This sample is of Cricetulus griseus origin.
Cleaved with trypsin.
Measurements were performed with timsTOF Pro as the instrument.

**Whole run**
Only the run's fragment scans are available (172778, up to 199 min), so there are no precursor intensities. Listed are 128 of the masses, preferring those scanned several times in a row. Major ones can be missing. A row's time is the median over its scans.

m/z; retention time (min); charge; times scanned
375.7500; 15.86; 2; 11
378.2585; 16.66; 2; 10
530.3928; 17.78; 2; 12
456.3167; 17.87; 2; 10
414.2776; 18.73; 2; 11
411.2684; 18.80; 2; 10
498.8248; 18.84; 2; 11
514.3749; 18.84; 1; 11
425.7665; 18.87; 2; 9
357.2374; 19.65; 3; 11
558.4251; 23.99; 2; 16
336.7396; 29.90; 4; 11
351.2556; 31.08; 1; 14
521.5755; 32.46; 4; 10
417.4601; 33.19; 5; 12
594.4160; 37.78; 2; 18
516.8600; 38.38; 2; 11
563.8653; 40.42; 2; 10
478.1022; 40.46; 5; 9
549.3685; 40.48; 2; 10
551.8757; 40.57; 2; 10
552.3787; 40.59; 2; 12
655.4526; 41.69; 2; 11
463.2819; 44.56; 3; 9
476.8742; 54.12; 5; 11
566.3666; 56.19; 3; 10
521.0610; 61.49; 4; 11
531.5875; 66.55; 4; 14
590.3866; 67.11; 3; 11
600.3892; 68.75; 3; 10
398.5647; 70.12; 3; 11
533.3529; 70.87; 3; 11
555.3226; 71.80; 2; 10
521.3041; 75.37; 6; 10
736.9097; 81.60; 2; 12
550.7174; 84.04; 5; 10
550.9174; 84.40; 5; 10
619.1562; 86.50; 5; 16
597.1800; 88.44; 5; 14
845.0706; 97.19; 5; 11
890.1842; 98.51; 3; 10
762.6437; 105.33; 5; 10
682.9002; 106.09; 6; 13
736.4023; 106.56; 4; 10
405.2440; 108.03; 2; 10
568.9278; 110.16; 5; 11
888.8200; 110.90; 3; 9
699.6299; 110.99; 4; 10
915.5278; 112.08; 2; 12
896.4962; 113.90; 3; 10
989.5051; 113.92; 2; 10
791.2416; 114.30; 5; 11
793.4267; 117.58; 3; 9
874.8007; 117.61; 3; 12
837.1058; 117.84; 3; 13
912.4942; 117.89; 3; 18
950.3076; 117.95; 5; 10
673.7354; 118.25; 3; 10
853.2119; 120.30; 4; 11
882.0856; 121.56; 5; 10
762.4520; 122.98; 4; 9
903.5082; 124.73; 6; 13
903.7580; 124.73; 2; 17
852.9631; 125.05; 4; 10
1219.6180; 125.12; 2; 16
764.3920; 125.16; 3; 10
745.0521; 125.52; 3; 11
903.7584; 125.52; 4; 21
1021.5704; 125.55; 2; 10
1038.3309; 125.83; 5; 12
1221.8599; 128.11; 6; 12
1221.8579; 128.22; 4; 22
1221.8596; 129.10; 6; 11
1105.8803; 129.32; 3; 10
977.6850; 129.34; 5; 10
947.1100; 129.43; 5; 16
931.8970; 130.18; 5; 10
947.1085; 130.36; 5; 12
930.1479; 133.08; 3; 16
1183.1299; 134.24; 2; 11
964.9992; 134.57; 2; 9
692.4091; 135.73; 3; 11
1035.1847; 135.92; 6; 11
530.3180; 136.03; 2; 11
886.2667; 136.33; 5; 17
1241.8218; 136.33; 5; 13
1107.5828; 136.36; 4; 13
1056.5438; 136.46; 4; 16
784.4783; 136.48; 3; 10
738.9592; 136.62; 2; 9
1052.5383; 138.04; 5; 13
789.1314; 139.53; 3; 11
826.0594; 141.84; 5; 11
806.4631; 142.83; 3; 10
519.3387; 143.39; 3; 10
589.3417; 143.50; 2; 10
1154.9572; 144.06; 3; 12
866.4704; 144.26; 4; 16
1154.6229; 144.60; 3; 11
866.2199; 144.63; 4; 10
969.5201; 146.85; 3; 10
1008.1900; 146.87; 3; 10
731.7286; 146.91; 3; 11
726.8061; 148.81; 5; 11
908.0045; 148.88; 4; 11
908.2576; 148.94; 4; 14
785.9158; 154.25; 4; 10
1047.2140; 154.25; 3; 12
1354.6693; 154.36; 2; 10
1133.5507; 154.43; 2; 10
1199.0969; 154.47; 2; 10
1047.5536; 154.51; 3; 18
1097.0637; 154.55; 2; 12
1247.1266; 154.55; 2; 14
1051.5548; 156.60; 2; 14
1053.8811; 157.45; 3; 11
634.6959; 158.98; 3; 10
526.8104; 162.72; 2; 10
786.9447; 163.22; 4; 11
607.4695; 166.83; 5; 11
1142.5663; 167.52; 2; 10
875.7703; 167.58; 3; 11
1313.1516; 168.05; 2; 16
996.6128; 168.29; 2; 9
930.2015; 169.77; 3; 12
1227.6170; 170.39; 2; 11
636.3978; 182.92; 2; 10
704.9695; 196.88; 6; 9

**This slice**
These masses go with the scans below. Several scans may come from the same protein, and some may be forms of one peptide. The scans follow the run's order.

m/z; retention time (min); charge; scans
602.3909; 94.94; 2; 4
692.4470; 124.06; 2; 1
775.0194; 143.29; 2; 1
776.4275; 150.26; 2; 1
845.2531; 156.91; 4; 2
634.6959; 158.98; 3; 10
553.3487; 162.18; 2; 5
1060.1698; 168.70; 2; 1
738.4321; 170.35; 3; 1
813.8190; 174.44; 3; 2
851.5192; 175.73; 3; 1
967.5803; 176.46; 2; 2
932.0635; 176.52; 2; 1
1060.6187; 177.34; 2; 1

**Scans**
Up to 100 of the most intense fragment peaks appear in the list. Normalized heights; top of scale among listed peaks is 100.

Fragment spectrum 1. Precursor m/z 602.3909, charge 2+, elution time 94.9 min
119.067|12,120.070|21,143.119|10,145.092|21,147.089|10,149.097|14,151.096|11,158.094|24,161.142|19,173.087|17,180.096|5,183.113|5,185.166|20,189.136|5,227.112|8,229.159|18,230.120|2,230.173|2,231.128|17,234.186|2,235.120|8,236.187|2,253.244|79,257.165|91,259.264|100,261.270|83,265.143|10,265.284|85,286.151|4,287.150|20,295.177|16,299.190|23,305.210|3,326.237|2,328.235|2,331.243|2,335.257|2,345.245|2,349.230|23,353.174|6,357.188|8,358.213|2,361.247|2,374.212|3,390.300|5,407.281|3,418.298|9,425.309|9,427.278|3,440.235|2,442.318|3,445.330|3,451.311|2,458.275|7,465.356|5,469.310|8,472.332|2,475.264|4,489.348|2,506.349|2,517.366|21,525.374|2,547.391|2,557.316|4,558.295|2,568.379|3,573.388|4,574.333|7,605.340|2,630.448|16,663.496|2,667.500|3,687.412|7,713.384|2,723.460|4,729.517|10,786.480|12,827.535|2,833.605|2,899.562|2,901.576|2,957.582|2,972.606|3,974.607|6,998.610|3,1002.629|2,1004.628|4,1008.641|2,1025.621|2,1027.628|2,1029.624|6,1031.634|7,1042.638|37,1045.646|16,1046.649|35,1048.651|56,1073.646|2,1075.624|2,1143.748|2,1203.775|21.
Peak assignments: 158.094 (y1-17), 286.151 (y3-17), 357.188 (y4-17), 374.212 (y4), 390.300 (a1), 418.298 (b1), 475.264 (y5), 517.366 (b2), 574.333 (y6), 630.448 (b3), 687.412 (y7), 729.517 (b4), 786.480 (y8), 1203.775 (p)
Best hit: [TMTpro]-LVIVTAGAR 0.90
Protein: L-lactate dehydrogenase (I79_017480, G3I255)

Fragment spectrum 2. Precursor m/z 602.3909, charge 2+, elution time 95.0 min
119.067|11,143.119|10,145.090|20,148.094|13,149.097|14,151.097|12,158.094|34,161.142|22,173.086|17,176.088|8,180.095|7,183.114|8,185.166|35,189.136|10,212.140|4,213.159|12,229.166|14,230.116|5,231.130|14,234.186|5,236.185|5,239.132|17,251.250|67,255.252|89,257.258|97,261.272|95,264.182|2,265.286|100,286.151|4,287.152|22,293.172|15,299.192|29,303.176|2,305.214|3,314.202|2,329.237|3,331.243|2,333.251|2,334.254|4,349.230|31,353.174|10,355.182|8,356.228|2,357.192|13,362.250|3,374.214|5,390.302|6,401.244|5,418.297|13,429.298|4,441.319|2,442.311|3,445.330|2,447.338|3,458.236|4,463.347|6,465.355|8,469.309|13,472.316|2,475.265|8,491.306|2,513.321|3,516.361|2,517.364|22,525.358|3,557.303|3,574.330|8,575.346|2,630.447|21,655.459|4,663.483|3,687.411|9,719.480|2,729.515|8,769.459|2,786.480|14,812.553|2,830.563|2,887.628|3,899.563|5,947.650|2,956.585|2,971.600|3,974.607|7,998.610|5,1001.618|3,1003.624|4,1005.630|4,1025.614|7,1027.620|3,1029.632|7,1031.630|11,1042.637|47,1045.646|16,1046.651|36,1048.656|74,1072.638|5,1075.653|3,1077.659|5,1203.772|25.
Same precursor as scan 1 and at about the same time. The peaks in common include scan 1's b2, b3, b4, y4, y5, y6, y7 and y8.
Peak assignments: 158.094 (y1-17), 286.151 (y3-17), 303.176 (y3), 305.214 (intact tag), 374.214 (y4), 390.302 (a1), 418.297 (b1), 458.236 (y5-17), 475.265 (y5), 517.364 (b2), 557.303 (y6-17), 574.330 (y6), 630.447 (b3), 687.411 (y7), 729.515 (b4), 769.459 (y8-17), 786.480 (y8), 812.553 (b5-18), 830.563 (b5), 1203.772 (p)
Best hit: [TMTpro]-LVIVTAGAR 0.90
Protein: L-lactate dehydrogenase (I79_017480, G3I255)

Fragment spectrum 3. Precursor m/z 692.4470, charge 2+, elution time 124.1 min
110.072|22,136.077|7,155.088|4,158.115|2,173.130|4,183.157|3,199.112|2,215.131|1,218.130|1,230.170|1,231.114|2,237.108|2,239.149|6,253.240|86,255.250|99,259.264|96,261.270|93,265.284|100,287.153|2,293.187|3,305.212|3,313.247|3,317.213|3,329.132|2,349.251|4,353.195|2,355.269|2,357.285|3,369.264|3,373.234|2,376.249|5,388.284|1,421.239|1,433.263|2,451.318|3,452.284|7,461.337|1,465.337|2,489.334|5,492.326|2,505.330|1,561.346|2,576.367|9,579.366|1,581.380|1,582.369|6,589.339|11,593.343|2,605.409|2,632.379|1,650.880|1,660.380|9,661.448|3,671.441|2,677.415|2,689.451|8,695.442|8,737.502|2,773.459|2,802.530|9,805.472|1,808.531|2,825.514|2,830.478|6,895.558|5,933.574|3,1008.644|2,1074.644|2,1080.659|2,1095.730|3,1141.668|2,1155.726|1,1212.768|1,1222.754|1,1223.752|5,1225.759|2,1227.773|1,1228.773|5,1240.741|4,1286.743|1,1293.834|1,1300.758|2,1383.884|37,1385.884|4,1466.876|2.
Peak assignments: 305.212 (intact tag), 376.249 (b1), 451.318 (y1), 461.337 (a2), 489.334 (b2), 576.367 (b3), 671.441 (b4-18), 689.451 (b4), 695.442 (y3), 802.530 (b5), 808.531 (y4), 895.558 (y5), 933.574 (b6), 1008.644 (y6), 1383.884 (p)
Best hit: [TMTpro]-AISILMK[TMTpro] 0.75; alternatively other 0.25
Protein: L-lactate dehydrogenase (I79_017480, G3I255), if the peptide is right

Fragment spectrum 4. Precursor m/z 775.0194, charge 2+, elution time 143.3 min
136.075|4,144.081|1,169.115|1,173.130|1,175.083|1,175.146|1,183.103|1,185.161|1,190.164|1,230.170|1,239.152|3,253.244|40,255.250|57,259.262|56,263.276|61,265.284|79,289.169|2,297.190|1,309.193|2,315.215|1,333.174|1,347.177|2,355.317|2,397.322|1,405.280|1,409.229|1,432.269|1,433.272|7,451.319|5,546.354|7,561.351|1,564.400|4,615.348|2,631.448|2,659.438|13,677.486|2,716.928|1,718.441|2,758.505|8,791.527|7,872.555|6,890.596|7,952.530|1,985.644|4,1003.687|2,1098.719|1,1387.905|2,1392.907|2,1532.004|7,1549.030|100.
Peak assignments: 405.280 (a1), 433.272 (b1), 451.319 (y1), 546.354 (b2), 564.400 (y2), 631.448 (a3), 659.438 (b3), 677.486 (y3), 758.505 (b4), 791.527 (y4), 872.555 (b5), 890.596 (y5), 985.644 (b6), 1003.687 (y6), 1098.719 (b7), 1549.030 (p)
Best hit: [TMTpro]-QLIVNLLK[TMTpro] 0.90
Protein: L-lactate dehydrogenase (I79_017480, G3I255)

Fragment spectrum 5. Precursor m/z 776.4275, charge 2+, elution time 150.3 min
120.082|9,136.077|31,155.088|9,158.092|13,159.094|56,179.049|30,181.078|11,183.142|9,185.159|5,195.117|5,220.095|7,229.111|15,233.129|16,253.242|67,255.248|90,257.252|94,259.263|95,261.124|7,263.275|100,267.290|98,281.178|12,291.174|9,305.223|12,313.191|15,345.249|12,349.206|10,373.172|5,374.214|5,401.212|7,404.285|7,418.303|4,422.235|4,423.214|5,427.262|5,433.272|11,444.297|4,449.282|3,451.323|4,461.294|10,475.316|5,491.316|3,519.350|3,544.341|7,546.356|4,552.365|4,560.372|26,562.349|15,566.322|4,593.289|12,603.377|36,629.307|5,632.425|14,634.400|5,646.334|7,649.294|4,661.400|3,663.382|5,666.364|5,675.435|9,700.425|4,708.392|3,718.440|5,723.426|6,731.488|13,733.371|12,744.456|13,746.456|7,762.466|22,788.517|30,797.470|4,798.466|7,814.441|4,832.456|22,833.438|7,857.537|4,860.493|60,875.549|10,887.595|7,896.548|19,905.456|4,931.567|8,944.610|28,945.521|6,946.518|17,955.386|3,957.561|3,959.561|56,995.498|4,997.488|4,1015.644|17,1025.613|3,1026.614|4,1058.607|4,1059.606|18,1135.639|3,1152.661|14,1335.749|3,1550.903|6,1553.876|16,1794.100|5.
Peak assignments: 179.049 (y1), 418.303 (b1), 519.350 (b2), 632.425 (b3), 731.488 (b4), 788.517 (b5), 887.595 (b6), 944.610 (b7), 1015.644 (b8)
Best hit: [TMTpro]-ITIVGVGAVGMAC[Carbamidomethyl] 0.75; alternatively other 0.25
Protein: L-lactate dehydrogenase (I79_017480, G3I255), if the peptide is right

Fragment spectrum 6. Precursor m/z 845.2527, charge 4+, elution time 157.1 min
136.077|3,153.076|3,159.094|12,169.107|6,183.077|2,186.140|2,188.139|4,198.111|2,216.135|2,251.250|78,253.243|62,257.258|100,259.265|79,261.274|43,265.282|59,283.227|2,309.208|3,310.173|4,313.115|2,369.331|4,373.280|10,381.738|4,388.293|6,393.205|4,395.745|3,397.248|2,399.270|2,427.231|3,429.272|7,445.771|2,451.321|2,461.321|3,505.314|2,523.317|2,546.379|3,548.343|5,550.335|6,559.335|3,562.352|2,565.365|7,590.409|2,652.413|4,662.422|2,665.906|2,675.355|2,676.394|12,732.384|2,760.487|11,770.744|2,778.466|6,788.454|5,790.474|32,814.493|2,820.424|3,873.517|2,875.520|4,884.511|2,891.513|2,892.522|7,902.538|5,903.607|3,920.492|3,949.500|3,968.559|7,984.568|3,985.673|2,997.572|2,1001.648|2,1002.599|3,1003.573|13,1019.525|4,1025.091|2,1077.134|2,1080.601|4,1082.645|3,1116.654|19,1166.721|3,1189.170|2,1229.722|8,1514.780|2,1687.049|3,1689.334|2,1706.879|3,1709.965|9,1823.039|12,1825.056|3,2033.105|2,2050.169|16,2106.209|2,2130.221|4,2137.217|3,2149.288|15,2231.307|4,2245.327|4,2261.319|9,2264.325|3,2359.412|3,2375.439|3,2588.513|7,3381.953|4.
Peak assignments: 310.173 (b3-18), 395.745 (y4(2+)), 451.321 (y1), 548.343 (y2-17), 565.365 (y2), 676.394 (y3-17), 760.487 (b4), 778.466 (b11(2+)), 790.474 (y4), 873.517 (y17(3+)), 875.520 (b5), 891.513 (y5), 968.559 (y11(2+)), 1003.573 (b6), 1116.654 (b7), 1229.722 (b8), 1709.965 (y9), 1823.039 (y10), 2050.169 (y12), 2149.288 (y13), 2245.327 (y14-17), 2359.412 (b15), 2375.439 (y15), 2588.513 (b17)
Best hit: [Acetyl]-ATLK[TMTpro]DQLIVNLLK[TMTpro]EEQTPQNK[TMTpro] 0.99
Protein: L-lactate dehydrogenase (I79_017480, G3I255)

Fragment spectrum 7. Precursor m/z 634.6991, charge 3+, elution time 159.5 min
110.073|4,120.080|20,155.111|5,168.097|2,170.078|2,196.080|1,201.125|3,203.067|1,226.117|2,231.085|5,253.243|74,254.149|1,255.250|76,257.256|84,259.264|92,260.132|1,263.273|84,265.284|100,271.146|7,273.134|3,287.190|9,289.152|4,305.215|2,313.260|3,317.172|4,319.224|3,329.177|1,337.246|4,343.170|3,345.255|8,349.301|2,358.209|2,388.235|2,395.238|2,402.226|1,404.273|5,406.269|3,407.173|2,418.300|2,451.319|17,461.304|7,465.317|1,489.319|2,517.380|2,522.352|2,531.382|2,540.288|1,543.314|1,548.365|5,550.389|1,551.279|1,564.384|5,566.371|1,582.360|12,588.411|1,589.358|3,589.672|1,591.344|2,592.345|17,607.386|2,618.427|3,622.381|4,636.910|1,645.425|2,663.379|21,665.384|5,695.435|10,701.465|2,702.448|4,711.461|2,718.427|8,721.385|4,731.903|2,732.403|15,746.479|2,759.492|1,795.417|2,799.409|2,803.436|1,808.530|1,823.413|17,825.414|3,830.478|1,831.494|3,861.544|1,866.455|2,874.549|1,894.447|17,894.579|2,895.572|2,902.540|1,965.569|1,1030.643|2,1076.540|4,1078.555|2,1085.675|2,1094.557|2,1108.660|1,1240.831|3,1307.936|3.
Peak assignments: 305.215 (intact tag), 451.319 (y1), 461.304 (b2), 582.360 (y2), 592.345 (b3), 663.379 (b4), 695.435 (y3), 795.417 (a5), 808.530 (y4), 823.413 (b5), 866.455 (a6), 894.447 (b6), 895.572 (y5), 1076.540 (b8-18), 1094.557 (b8)
Best hit: [TMTpro]-VGMAC[Carbamidomethyl]AISILMK[TMTpro] 0.90
Protein: L-lactate dehydrogenase (I79_017480, G3I255)

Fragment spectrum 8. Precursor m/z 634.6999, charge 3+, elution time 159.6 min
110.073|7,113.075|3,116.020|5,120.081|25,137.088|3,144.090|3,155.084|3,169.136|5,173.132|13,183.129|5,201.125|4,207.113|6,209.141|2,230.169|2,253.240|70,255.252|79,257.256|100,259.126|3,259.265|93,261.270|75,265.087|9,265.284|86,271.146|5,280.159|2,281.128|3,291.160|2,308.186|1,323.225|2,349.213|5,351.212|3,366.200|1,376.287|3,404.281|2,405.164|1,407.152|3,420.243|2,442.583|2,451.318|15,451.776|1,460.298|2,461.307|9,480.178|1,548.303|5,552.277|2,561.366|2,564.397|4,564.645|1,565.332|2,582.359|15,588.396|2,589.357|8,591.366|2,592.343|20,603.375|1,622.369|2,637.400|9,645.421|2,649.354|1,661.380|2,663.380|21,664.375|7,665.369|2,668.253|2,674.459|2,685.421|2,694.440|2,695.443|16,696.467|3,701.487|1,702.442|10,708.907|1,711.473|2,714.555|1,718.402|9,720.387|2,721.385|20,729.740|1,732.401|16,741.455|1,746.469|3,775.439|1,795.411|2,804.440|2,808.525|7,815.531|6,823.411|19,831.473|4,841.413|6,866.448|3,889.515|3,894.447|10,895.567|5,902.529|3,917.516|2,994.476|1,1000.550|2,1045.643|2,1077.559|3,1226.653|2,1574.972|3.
Same precursor as scan 7 and at about the same time. Recurring here: that scan's b3, b4, b5, b6, y1, y2, y3 and y4.
Peak assignments: 376.287 (a1), 404.281 (b1), 451.318 (y1), 461.307 (b2), 565.332 (y2-17), 582.359 (y2), 592.343 (b3), 663.380 (b4), 695.443 (y3), 795.411 (a5), 808.525 (y4), 823.411 (b5), 866.448 (a6), 894.447 (b6)
Best hit: [TMTpro]-VGMAC[Carbamidomethyl]AISILMK[TMTpro] 0.99
Protein: L-lactate dehydrogenase (I79_017480, G3I255)

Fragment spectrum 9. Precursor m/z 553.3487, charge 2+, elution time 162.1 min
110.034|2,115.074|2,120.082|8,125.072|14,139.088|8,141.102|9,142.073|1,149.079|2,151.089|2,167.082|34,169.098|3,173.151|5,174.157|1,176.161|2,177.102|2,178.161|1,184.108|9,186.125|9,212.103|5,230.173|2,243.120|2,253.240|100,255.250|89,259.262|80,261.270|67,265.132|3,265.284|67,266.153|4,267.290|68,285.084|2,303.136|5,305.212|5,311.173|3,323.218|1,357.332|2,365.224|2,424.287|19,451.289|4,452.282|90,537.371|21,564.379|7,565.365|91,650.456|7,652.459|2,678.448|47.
Peak assignments: 120.082 (Imm-F), 305.212 (intact tag), 311.173 (internal-PNV), 424.287 (a1), 452.282 (b1), 537.371 (a2), 565.365 (b2), 650.456 (a3), 678.448 (b3)
Best hit: [TMTpro]-FIIPNVV 0.70; alternatively other 0.30
Protein: L-lactate dehydrogenase (I79_017480, G3I255), if the peptide is right

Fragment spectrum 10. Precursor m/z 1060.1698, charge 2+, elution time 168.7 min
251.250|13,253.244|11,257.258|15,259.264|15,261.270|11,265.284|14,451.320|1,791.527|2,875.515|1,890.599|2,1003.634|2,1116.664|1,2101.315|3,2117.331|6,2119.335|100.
Compared with scan 6, the neutral mass is about 1258.66 Da lighter. The peaks in common include scan 6's b5, b7 and y1. Shifted by that mass: scan 6's y12 to 791.527 (y4 here).
Peak assignments: 451.320 (y1), 791.527 (y4), 875.515 (b5), 890.599 (y5), 1003.634 (y12(2+)), 1116.664 (b7), 2119.335 (p)
Best hit: [Acetyl]-ATLK[TMTpro]DQLIVNLLK[TMTpro] 0.70; alternatively [Acetyl]-ATIK[TMTpro]DQLIVNLLK[TMTpro] 0.20
Protein: L-lactate dehydrogenase (I79_017480, G3I255)

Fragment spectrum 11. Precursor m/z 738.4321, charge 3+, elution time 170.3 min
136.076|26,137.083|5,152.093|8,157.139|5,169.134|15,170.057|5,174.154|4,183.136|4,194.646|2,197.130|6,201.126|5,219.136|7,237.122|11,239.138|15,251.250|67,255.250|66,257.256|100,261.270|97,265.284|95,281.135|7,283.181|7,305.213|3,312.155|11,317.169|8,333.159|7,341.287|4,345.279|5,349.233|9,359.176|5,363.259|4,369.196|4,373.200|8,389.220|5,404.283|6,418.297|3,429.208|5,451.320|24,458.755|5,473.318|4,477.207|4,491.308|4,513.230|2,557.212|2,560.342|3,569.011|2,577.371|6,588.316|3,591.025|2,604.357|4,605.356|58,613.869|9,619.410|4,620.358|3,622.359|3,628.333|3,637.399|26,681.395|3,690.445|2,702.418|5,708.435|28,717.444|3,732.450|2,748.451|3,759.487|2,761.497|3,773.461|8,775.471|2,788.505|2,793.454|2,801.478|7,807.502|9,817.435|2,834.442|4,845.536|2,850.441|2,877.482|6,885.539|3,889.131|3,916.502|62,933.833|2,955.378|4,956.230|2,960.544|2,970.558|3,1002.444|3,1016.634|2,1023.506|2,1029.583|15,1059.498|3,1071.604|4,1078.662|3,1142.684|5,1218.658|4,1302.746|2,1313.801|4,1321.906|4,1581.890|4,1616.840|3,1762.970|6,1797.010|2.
Peak assignments: 136.076 (Imm-Y), 305.213 (intact tag), 312.155 (internal-PVD), 404.283 (b1), 451.320 (y1), 491.308 (b2), 577.371 (a3), 605.356 (b3), 637.399 (y2), 702.418 (b4), 708.435 (y3), 801.478 (b5), 807.502 (y4), 916.502 (b6), 970.558 (y5), 1029.583 (b7), 1071.604 (y6), 1142.684 (b8), 1762.970 (b13)
Best hit: [TMTpro]-VSNPVDILTYVAWK[TMTpro] 0.99
Protein: L-lactate dehydrogenase (I79_017480, G3I255)

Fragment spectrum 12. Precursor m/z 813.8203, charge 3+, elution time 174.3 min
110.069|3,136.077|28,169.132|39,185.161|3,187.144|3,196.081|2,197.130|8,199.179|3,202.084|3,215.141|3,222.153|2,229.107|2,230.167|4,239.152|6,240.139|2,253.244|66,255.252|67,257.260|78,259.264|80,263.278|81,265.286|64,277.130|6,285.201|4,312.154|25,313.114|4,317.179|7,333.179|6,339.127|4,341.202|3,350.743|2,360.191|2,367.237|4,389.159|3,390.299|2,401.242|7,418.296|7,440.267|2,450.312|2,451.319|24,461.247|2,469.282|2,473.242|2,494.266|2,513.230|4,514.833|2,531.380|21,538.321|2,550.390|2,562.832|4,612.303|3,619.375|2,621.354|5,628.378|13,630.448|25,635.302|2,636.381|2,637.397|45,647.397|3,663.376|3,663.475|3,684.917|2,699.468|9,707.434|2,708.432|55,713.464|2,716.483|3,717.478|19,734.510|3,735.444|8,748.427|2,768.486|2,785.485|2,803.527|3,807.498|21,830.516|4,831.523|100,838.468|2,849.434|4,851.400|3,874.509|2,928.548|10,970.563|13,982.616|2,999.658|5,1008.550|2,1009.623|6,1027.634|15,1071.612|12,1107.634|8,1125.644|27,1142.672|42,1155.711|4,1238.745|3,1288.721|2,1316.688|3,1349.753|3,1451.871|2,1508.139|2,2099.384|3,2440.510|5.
Compared with scan 11, the neutral mass is about 226.16 Da heavier. Recurring here: that scan's y1, y2, y3, y4, y5 and y6. Moved by the same mass: scan 11's b1 to 630.448 (b3 here), b2 to 717.478 (b4 here), b3 to 831.523 (b5 here), b5 to 1027.634 (b7 here), b6 to 1142.672 (b8 here).
Peak assignments: 136.077 (Imm-Y), 312.154 (internal-PVD), 390.299 (a1), 418.296 (b1), 451.319 (y1), 531.380 (b2), 538.321 (internal-PVDIL), 630.448 (b3), 637.397 (y2), 699.468 (b4-18), 708.432 (y3), 717.478 (b4), 803.527 (a5), 807.498 (y4), 831.523 (b5), 970.563 (y5), 1009.623 (b7-18), 1027.634 (b7), 1071.612 (y6), 1125.644 (b8-17), 1142.672 (b8), 1451.871 (b11-18)
Best hit: [TMTpro]-LIVSNPVDILTYVAWK[TMTpro] 0.99
Protein: L-lactate dehydrogenase (I79_017480, G3I255)

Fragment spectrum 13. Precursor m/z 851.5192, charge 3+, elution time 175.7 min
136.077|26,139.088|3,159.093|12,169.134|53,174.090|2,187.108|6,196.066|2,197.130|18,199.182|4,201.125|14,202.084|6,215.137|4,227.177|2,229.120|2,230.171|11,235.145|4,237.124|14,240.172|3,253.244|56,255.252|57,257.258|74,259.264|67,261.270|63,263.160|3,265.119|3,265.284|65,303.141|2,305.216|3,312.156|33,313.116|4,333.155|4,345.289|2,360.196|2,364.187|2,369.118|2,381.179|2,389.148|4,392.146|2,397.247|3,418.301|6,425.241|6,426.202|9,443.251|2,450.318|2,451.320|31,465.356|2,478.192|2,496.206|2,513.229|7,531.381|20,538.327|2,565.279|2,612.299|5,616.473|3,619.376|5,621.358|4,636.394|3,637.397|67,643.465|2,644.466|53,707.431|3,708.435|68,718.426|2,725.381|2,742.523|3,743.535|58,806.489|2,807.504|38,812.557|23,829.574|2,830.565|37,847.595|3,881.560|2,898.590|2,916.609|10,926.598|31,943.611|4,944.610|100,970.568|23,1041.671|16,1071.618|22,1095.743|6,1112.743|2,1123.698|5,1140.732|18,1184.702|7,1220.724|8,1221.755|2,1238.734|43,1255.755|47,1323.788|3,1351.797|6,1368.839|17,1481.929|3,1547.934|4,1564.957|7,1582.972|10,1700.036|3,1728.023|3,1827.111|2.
Relative to scan 12, the neutral mass is about 113.10 Da heavier. The peaks in common include that scan's b1, b2, y1, y2, y3, y4, y5 and y6. Shifted by that mass: that scan's b3 to 743.535 (b4 here), b4 to 830.565 (b5 here), b5 to 944.610 (b6 here), b7 to 1140.732 (b8 here), b8 to 1255.755 (b9 here).
Peak assignments: 136.077 (Imm-Y), 159.093 (Imm-W), 169.134 (internal-PV-28), 187.108 (internal-VS), 197.130 (internal-PV), 199.182 (internal-LI-28), 201.125 (internal-DI-28), 202.084 (internal-SN), 215.137 (internal-LT), 227.177 (internal-LI), 229.120 (internal-DI), 237.124 (internal-TY-28), 265.119 (internal-TY), 305.216 (intact tag), 312.156 (internal-PVD), 364.187 (internal-TYV), 418.301 (b1), 425.241 (internal-PVDI), 443.251 (internal-DILT), 451.320 (y1), 531.381 (b2), 538.327 (internal-PVDIL), 616.473 (a3), 637.397 (y2), 644.466 (b3), 708.435 (y3), 743.535 (b4), 807.504 (y4), 812.557 (b5-18), 830.565 (b5), 916.609 (a6), 926.598 (b6-18), 944.610 (b6), 970.568 (y5), 1041.671 (b7), 1071.618 (y6), 1112.743 (a8), 1123.698 (b8-17), 1140.732 (b8), 1184.702 (y7), 1238.734 (b9-17), 1255.755 (b9), 1368.839 (b10), 1481.929 (b11), 1564.957 (b12-18), 1582.972 (b12), 1728.023 (b13-18), 1827.111 (b14-18)
Best hit: [TMTpro]-LLIVSNPVDILTYVAWK[TMTpro] 0.90; alternatively [TMTpro]-ILIVSNPVDILTYVAWK[TMTpro] 0.10
Protein: L-lactate dehydrogenase (I79_017480, G3I255)

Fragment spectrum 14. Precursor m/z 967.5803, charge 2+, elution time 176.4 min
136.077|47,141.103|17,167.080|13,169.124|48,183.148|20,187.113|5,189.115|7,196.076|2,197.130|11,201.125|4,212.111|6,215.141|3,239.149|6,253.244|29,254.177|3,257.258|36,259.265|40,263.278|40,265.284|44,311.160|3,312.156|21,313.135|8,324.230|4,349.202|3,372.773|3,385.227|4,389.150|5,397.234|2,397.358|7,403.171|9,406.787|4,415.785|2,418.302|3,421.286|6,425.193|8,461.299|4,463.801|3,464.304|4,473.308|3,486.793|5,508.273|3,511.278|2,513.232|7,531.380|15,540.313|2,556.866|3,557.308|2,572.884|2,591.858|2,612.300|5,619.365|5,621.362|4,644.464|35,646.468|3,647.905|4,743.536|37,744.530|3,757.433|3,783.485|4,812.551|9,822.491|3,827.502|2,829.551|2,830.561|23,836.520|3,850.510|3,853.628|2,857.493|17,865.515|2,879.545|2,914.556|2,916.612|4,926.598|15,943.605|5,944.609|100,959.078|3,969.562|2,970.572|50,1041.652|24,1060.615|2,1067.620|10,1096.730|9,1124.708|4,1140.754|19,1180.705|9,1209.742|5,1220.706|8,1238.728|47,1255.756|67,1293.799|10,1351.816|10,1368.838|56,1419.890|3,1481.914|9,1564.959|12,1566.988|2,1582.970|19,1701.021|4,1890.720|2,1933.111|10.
Compared with scan 13, the neutral mass is about 618.39 Da lighter. The peaks in common include scan 13's b4, b5, b6, b7, b9, b10, b11 and b12.
Peak assignments: 136.077 (Imm-Y), 197.130 (internal-PV), 312.156 (internal-PVD), 418.302 (b1), 531.380 (b2), 644.464 (b3), 743.536 (b4), 812.551 (b5-18), 830.561 (b5), 916.612 (a6), 926.598 (b6-18), 944.609 (b6), 1041.652 (b7), 1238.728 (b9-17), 1255.756 (b9), 1351.816 (b10-17), 1368.838 (b10), 1481.914 (b11), 1564.959 (b12-18), 1582.970 (b12)
Best hit: [TMTpro]-LLIVSNPVDILTYVA 0.70; alternatively [TMTpro]-ILIVSNPVDILTYVA 0.25
Protein: L-lactate dehydrogenase (I79_017480, G3I255)

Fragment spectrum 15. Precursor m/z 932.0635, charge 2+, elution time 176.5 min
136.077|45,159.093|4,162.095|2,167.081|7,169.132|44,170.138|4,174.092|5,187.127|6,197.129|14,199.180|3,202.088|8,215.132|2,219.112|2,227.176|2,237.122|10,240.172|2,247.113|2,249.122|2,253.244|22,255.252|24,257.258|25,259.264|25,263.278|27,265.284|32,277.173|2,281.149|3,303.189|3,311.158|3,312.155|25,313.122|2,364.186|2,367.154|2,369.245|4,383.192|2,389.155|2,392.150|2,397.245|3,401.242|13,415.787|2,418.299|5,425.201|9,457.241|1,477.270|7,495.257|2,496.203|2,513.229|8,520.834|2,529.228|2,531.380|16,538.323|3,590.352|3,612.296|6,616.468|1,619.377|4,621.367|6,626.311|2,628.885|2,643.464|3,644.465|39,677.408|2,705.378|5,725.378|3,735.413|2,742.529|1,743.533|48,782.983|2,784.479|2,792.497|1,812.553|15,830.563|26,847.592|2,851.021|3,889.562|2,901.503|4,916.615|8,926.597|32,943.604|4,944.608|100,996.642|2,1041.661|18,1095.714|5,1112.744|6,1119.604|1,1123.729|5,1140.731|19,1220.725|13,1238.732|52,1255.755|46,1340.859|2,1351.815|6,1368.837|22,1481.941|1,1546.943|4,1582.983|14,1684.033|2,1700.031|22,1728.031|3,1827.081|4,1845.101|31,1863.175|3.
Against scan 13, the neutral mass is about 689.42 Da lighter. Recurring here: that scan's b4, b5, b6, b7, b8, b9, b10 and b12. Moved by the same mass: that scan's y5 to 281.149 (y2 here).
Peak assignments: 136.077 (Imm-Y), 169.132 (internal-PV-28), 197.129 (internal-PV), 199.180 (internal-LI-28), 227.176 (internal-LI), 281.149 (y2), 312.155 (internal-PVD), 364.186 (y3-18), 418.299 (b1), 477.270 (y4-18), 531.380 (b2), 538.323 (internal-PVDIL), 590.352 (y5-18), 616.468 (a3), 644.465 (b3), 705.378 (y6-18), 743.533 (b4), 812.553 (b5-18), 830.563 (b5), 901.503 (y8-18), 916.615 (a6), 926.597 (b6-18), 944.608 (b6), 1041.661 (b7), 1140.731 (b8), 1238.732 (b9-17), 1255.755 (b9), 1351.815 (b10-17), 1368.837 (b10), 1582.983 (b12), 1728.031 (b13-18)
Best hit: [TMTpro]-LLIVSNPVDILTYV 0.60; alternatively [TMTpro]-ILIVSNPVDILTYV 0.25; alternatively [TMTpro]-IIIVSNPVDILTYV 0.10
Protein: L-lactate dehydrogenase (I79_017480, G3I255)

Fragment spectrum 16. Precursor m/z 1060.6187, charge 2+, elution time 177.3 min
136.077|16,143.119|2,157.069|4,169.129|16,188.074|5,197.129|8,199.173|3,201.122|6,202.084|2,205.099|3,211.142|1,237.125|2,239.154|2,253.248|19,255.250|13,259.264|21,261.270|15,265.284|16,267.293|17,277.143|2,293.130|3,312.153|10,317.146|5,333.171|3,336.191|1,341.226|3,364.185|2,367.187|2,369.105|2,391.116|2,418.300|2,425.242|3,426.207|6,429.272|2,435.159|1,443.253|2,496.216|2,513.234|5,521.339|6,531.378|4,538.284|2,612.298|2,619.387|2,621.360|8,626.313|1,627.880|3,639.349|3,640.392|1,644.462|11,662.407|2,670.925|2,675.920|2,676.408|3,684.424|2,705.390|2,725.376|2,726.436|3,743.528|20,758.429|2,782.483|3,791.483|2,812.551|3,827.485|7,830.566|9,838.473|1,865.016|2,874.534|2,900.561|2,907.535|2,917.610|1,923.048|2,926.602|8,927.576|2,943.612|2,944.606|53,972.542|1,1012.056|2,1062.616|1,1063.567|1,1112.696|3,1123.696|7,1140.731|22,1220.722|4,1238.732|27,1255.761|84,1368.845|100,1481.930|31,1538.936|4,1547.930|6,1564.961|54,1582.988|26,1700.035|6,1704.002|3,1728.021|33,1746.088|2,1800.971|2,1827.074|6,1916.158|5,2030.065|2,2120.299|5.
Against scan 13, the neutral mass is about 432.31 Da lighter. Recurring here: scan 13's b4, b5, b6, b8, b9, b10, b11 and b12.
Peak assignments: 136.077 (Imm-Y), 197.129 (internal-PV), 202.084 (internal-SN), 205.099 (y1), 364.185 (internal-TYV), 418.300 (b1), 425.242 (internal-PVDI), 443.253 (internal-DILT), 531.378 (b2), 644.462 (b3), 743.528 (b4), 812.551 (b5-18), 830.566 (b5), 926.602 (b6-18), 927.576 (b6-17), 944.606 (b6), 1123.696 (b8-17), 1140.731 (b8), 1238.732 (b9-17), 1255.761 (b9), 1368.845 (b10), 1481.930 (b11), 1564.961 (b12-18), 1582.988 (b12), 1728.021 (b13-18), 1827.074 (b14-18), 1916.158 (b15)
Best hit: [TMTpro]-LLIVSNPVDILTYVAW 0.70; alternatively [TMTpro]-ILIVSNPVDILTYVAW 0.25
Protein: L-lactate dehydrogenase (I79_017480, G3I255)

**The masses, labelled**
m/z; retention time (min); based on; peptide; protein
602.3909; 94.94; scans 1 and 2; [TMTpro]-LVIVTAGAR; L-lactate dehydrogenase (G3I255)
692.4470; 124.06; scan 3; [TMTpro]-AISILMK[TMTpro] (uncertain); L-lactate dehydrogenase (G3I255), if the peptide is right
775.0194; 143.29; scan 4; [TMTpro]-QLIVNLLK[TMTpro]; L-lactate dehydrogenase (G3I255)
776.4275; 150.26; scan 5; [TMTpro]-ITIVGVGAVGMAC[Carbamidomethyl] (uncertain); L-lactate dehydrogenase (G3I255), if the peptide is right
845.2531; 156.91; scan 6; [Acetyl]-ATLK[TMTpro]DQLIVNLLK[TMTpro]EEQTPQNK[TMTpro]; L-lactate dehydrogenase (G3I255)
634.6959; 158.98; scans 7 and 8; [TMTpro]-VGMAC[Carbamidomethyl]AISILMK[TMTpro]; L-lactate dehydrogenase (G3I255)
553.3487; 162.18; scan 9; [TMTpro]-FIIPNVV (uncertain); L-lactate dehydrogenase (G3I255), if the peptide is right
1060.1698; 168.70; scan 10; [Acetyl]-ATLK[TMTpro]DQLIVNLLK[TMTpro] (I or L uncertain); L-lactate dehydrogenase (G3I255)
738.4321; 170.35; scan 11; [TMTpro]-VSNPVDILTYVAWK[TMTpro]; L-lactate dehydrogenase (G3I255)
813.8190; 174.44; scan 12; [TMTpro]-LIVSNPVDILTYVAWK[TMTpro]; L-lactate dehydrogenase (G3I255)
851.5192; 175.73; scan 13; [TMTpro]-LLIVSNPVDILTYVAWK[TMTpro]; L-lactate dehydrogenase (G3I255)
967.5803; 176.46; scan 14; [TMTpro]-LLIVSNPVDILTYVA (I or L uncertain); L-lactate dehydrogenase (G3I255)
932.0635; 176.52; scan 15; [TMTpro]-LLIVSNPVDILTYV (I or L uncertain); L-lactate dehydrogenase (G3I255)
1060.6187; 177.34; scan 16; [TMTpro]-LLIVSNPVDILTYVAW (I or L uncertain); L-lactate dehydrogenase (G3I255)

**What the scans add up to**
- Scans 1, 2, 4, 6, 7, 8, 10, 11, 12, 13, 14, 15 and 16: 11 peptides of L-lactate dehydrogenase (I79_017480, G3I255). These scans cover residues 31-51, 60-71, 120-128 and 162-178 of its 382 residues. Scans 3, 5 and 9 may belong here too.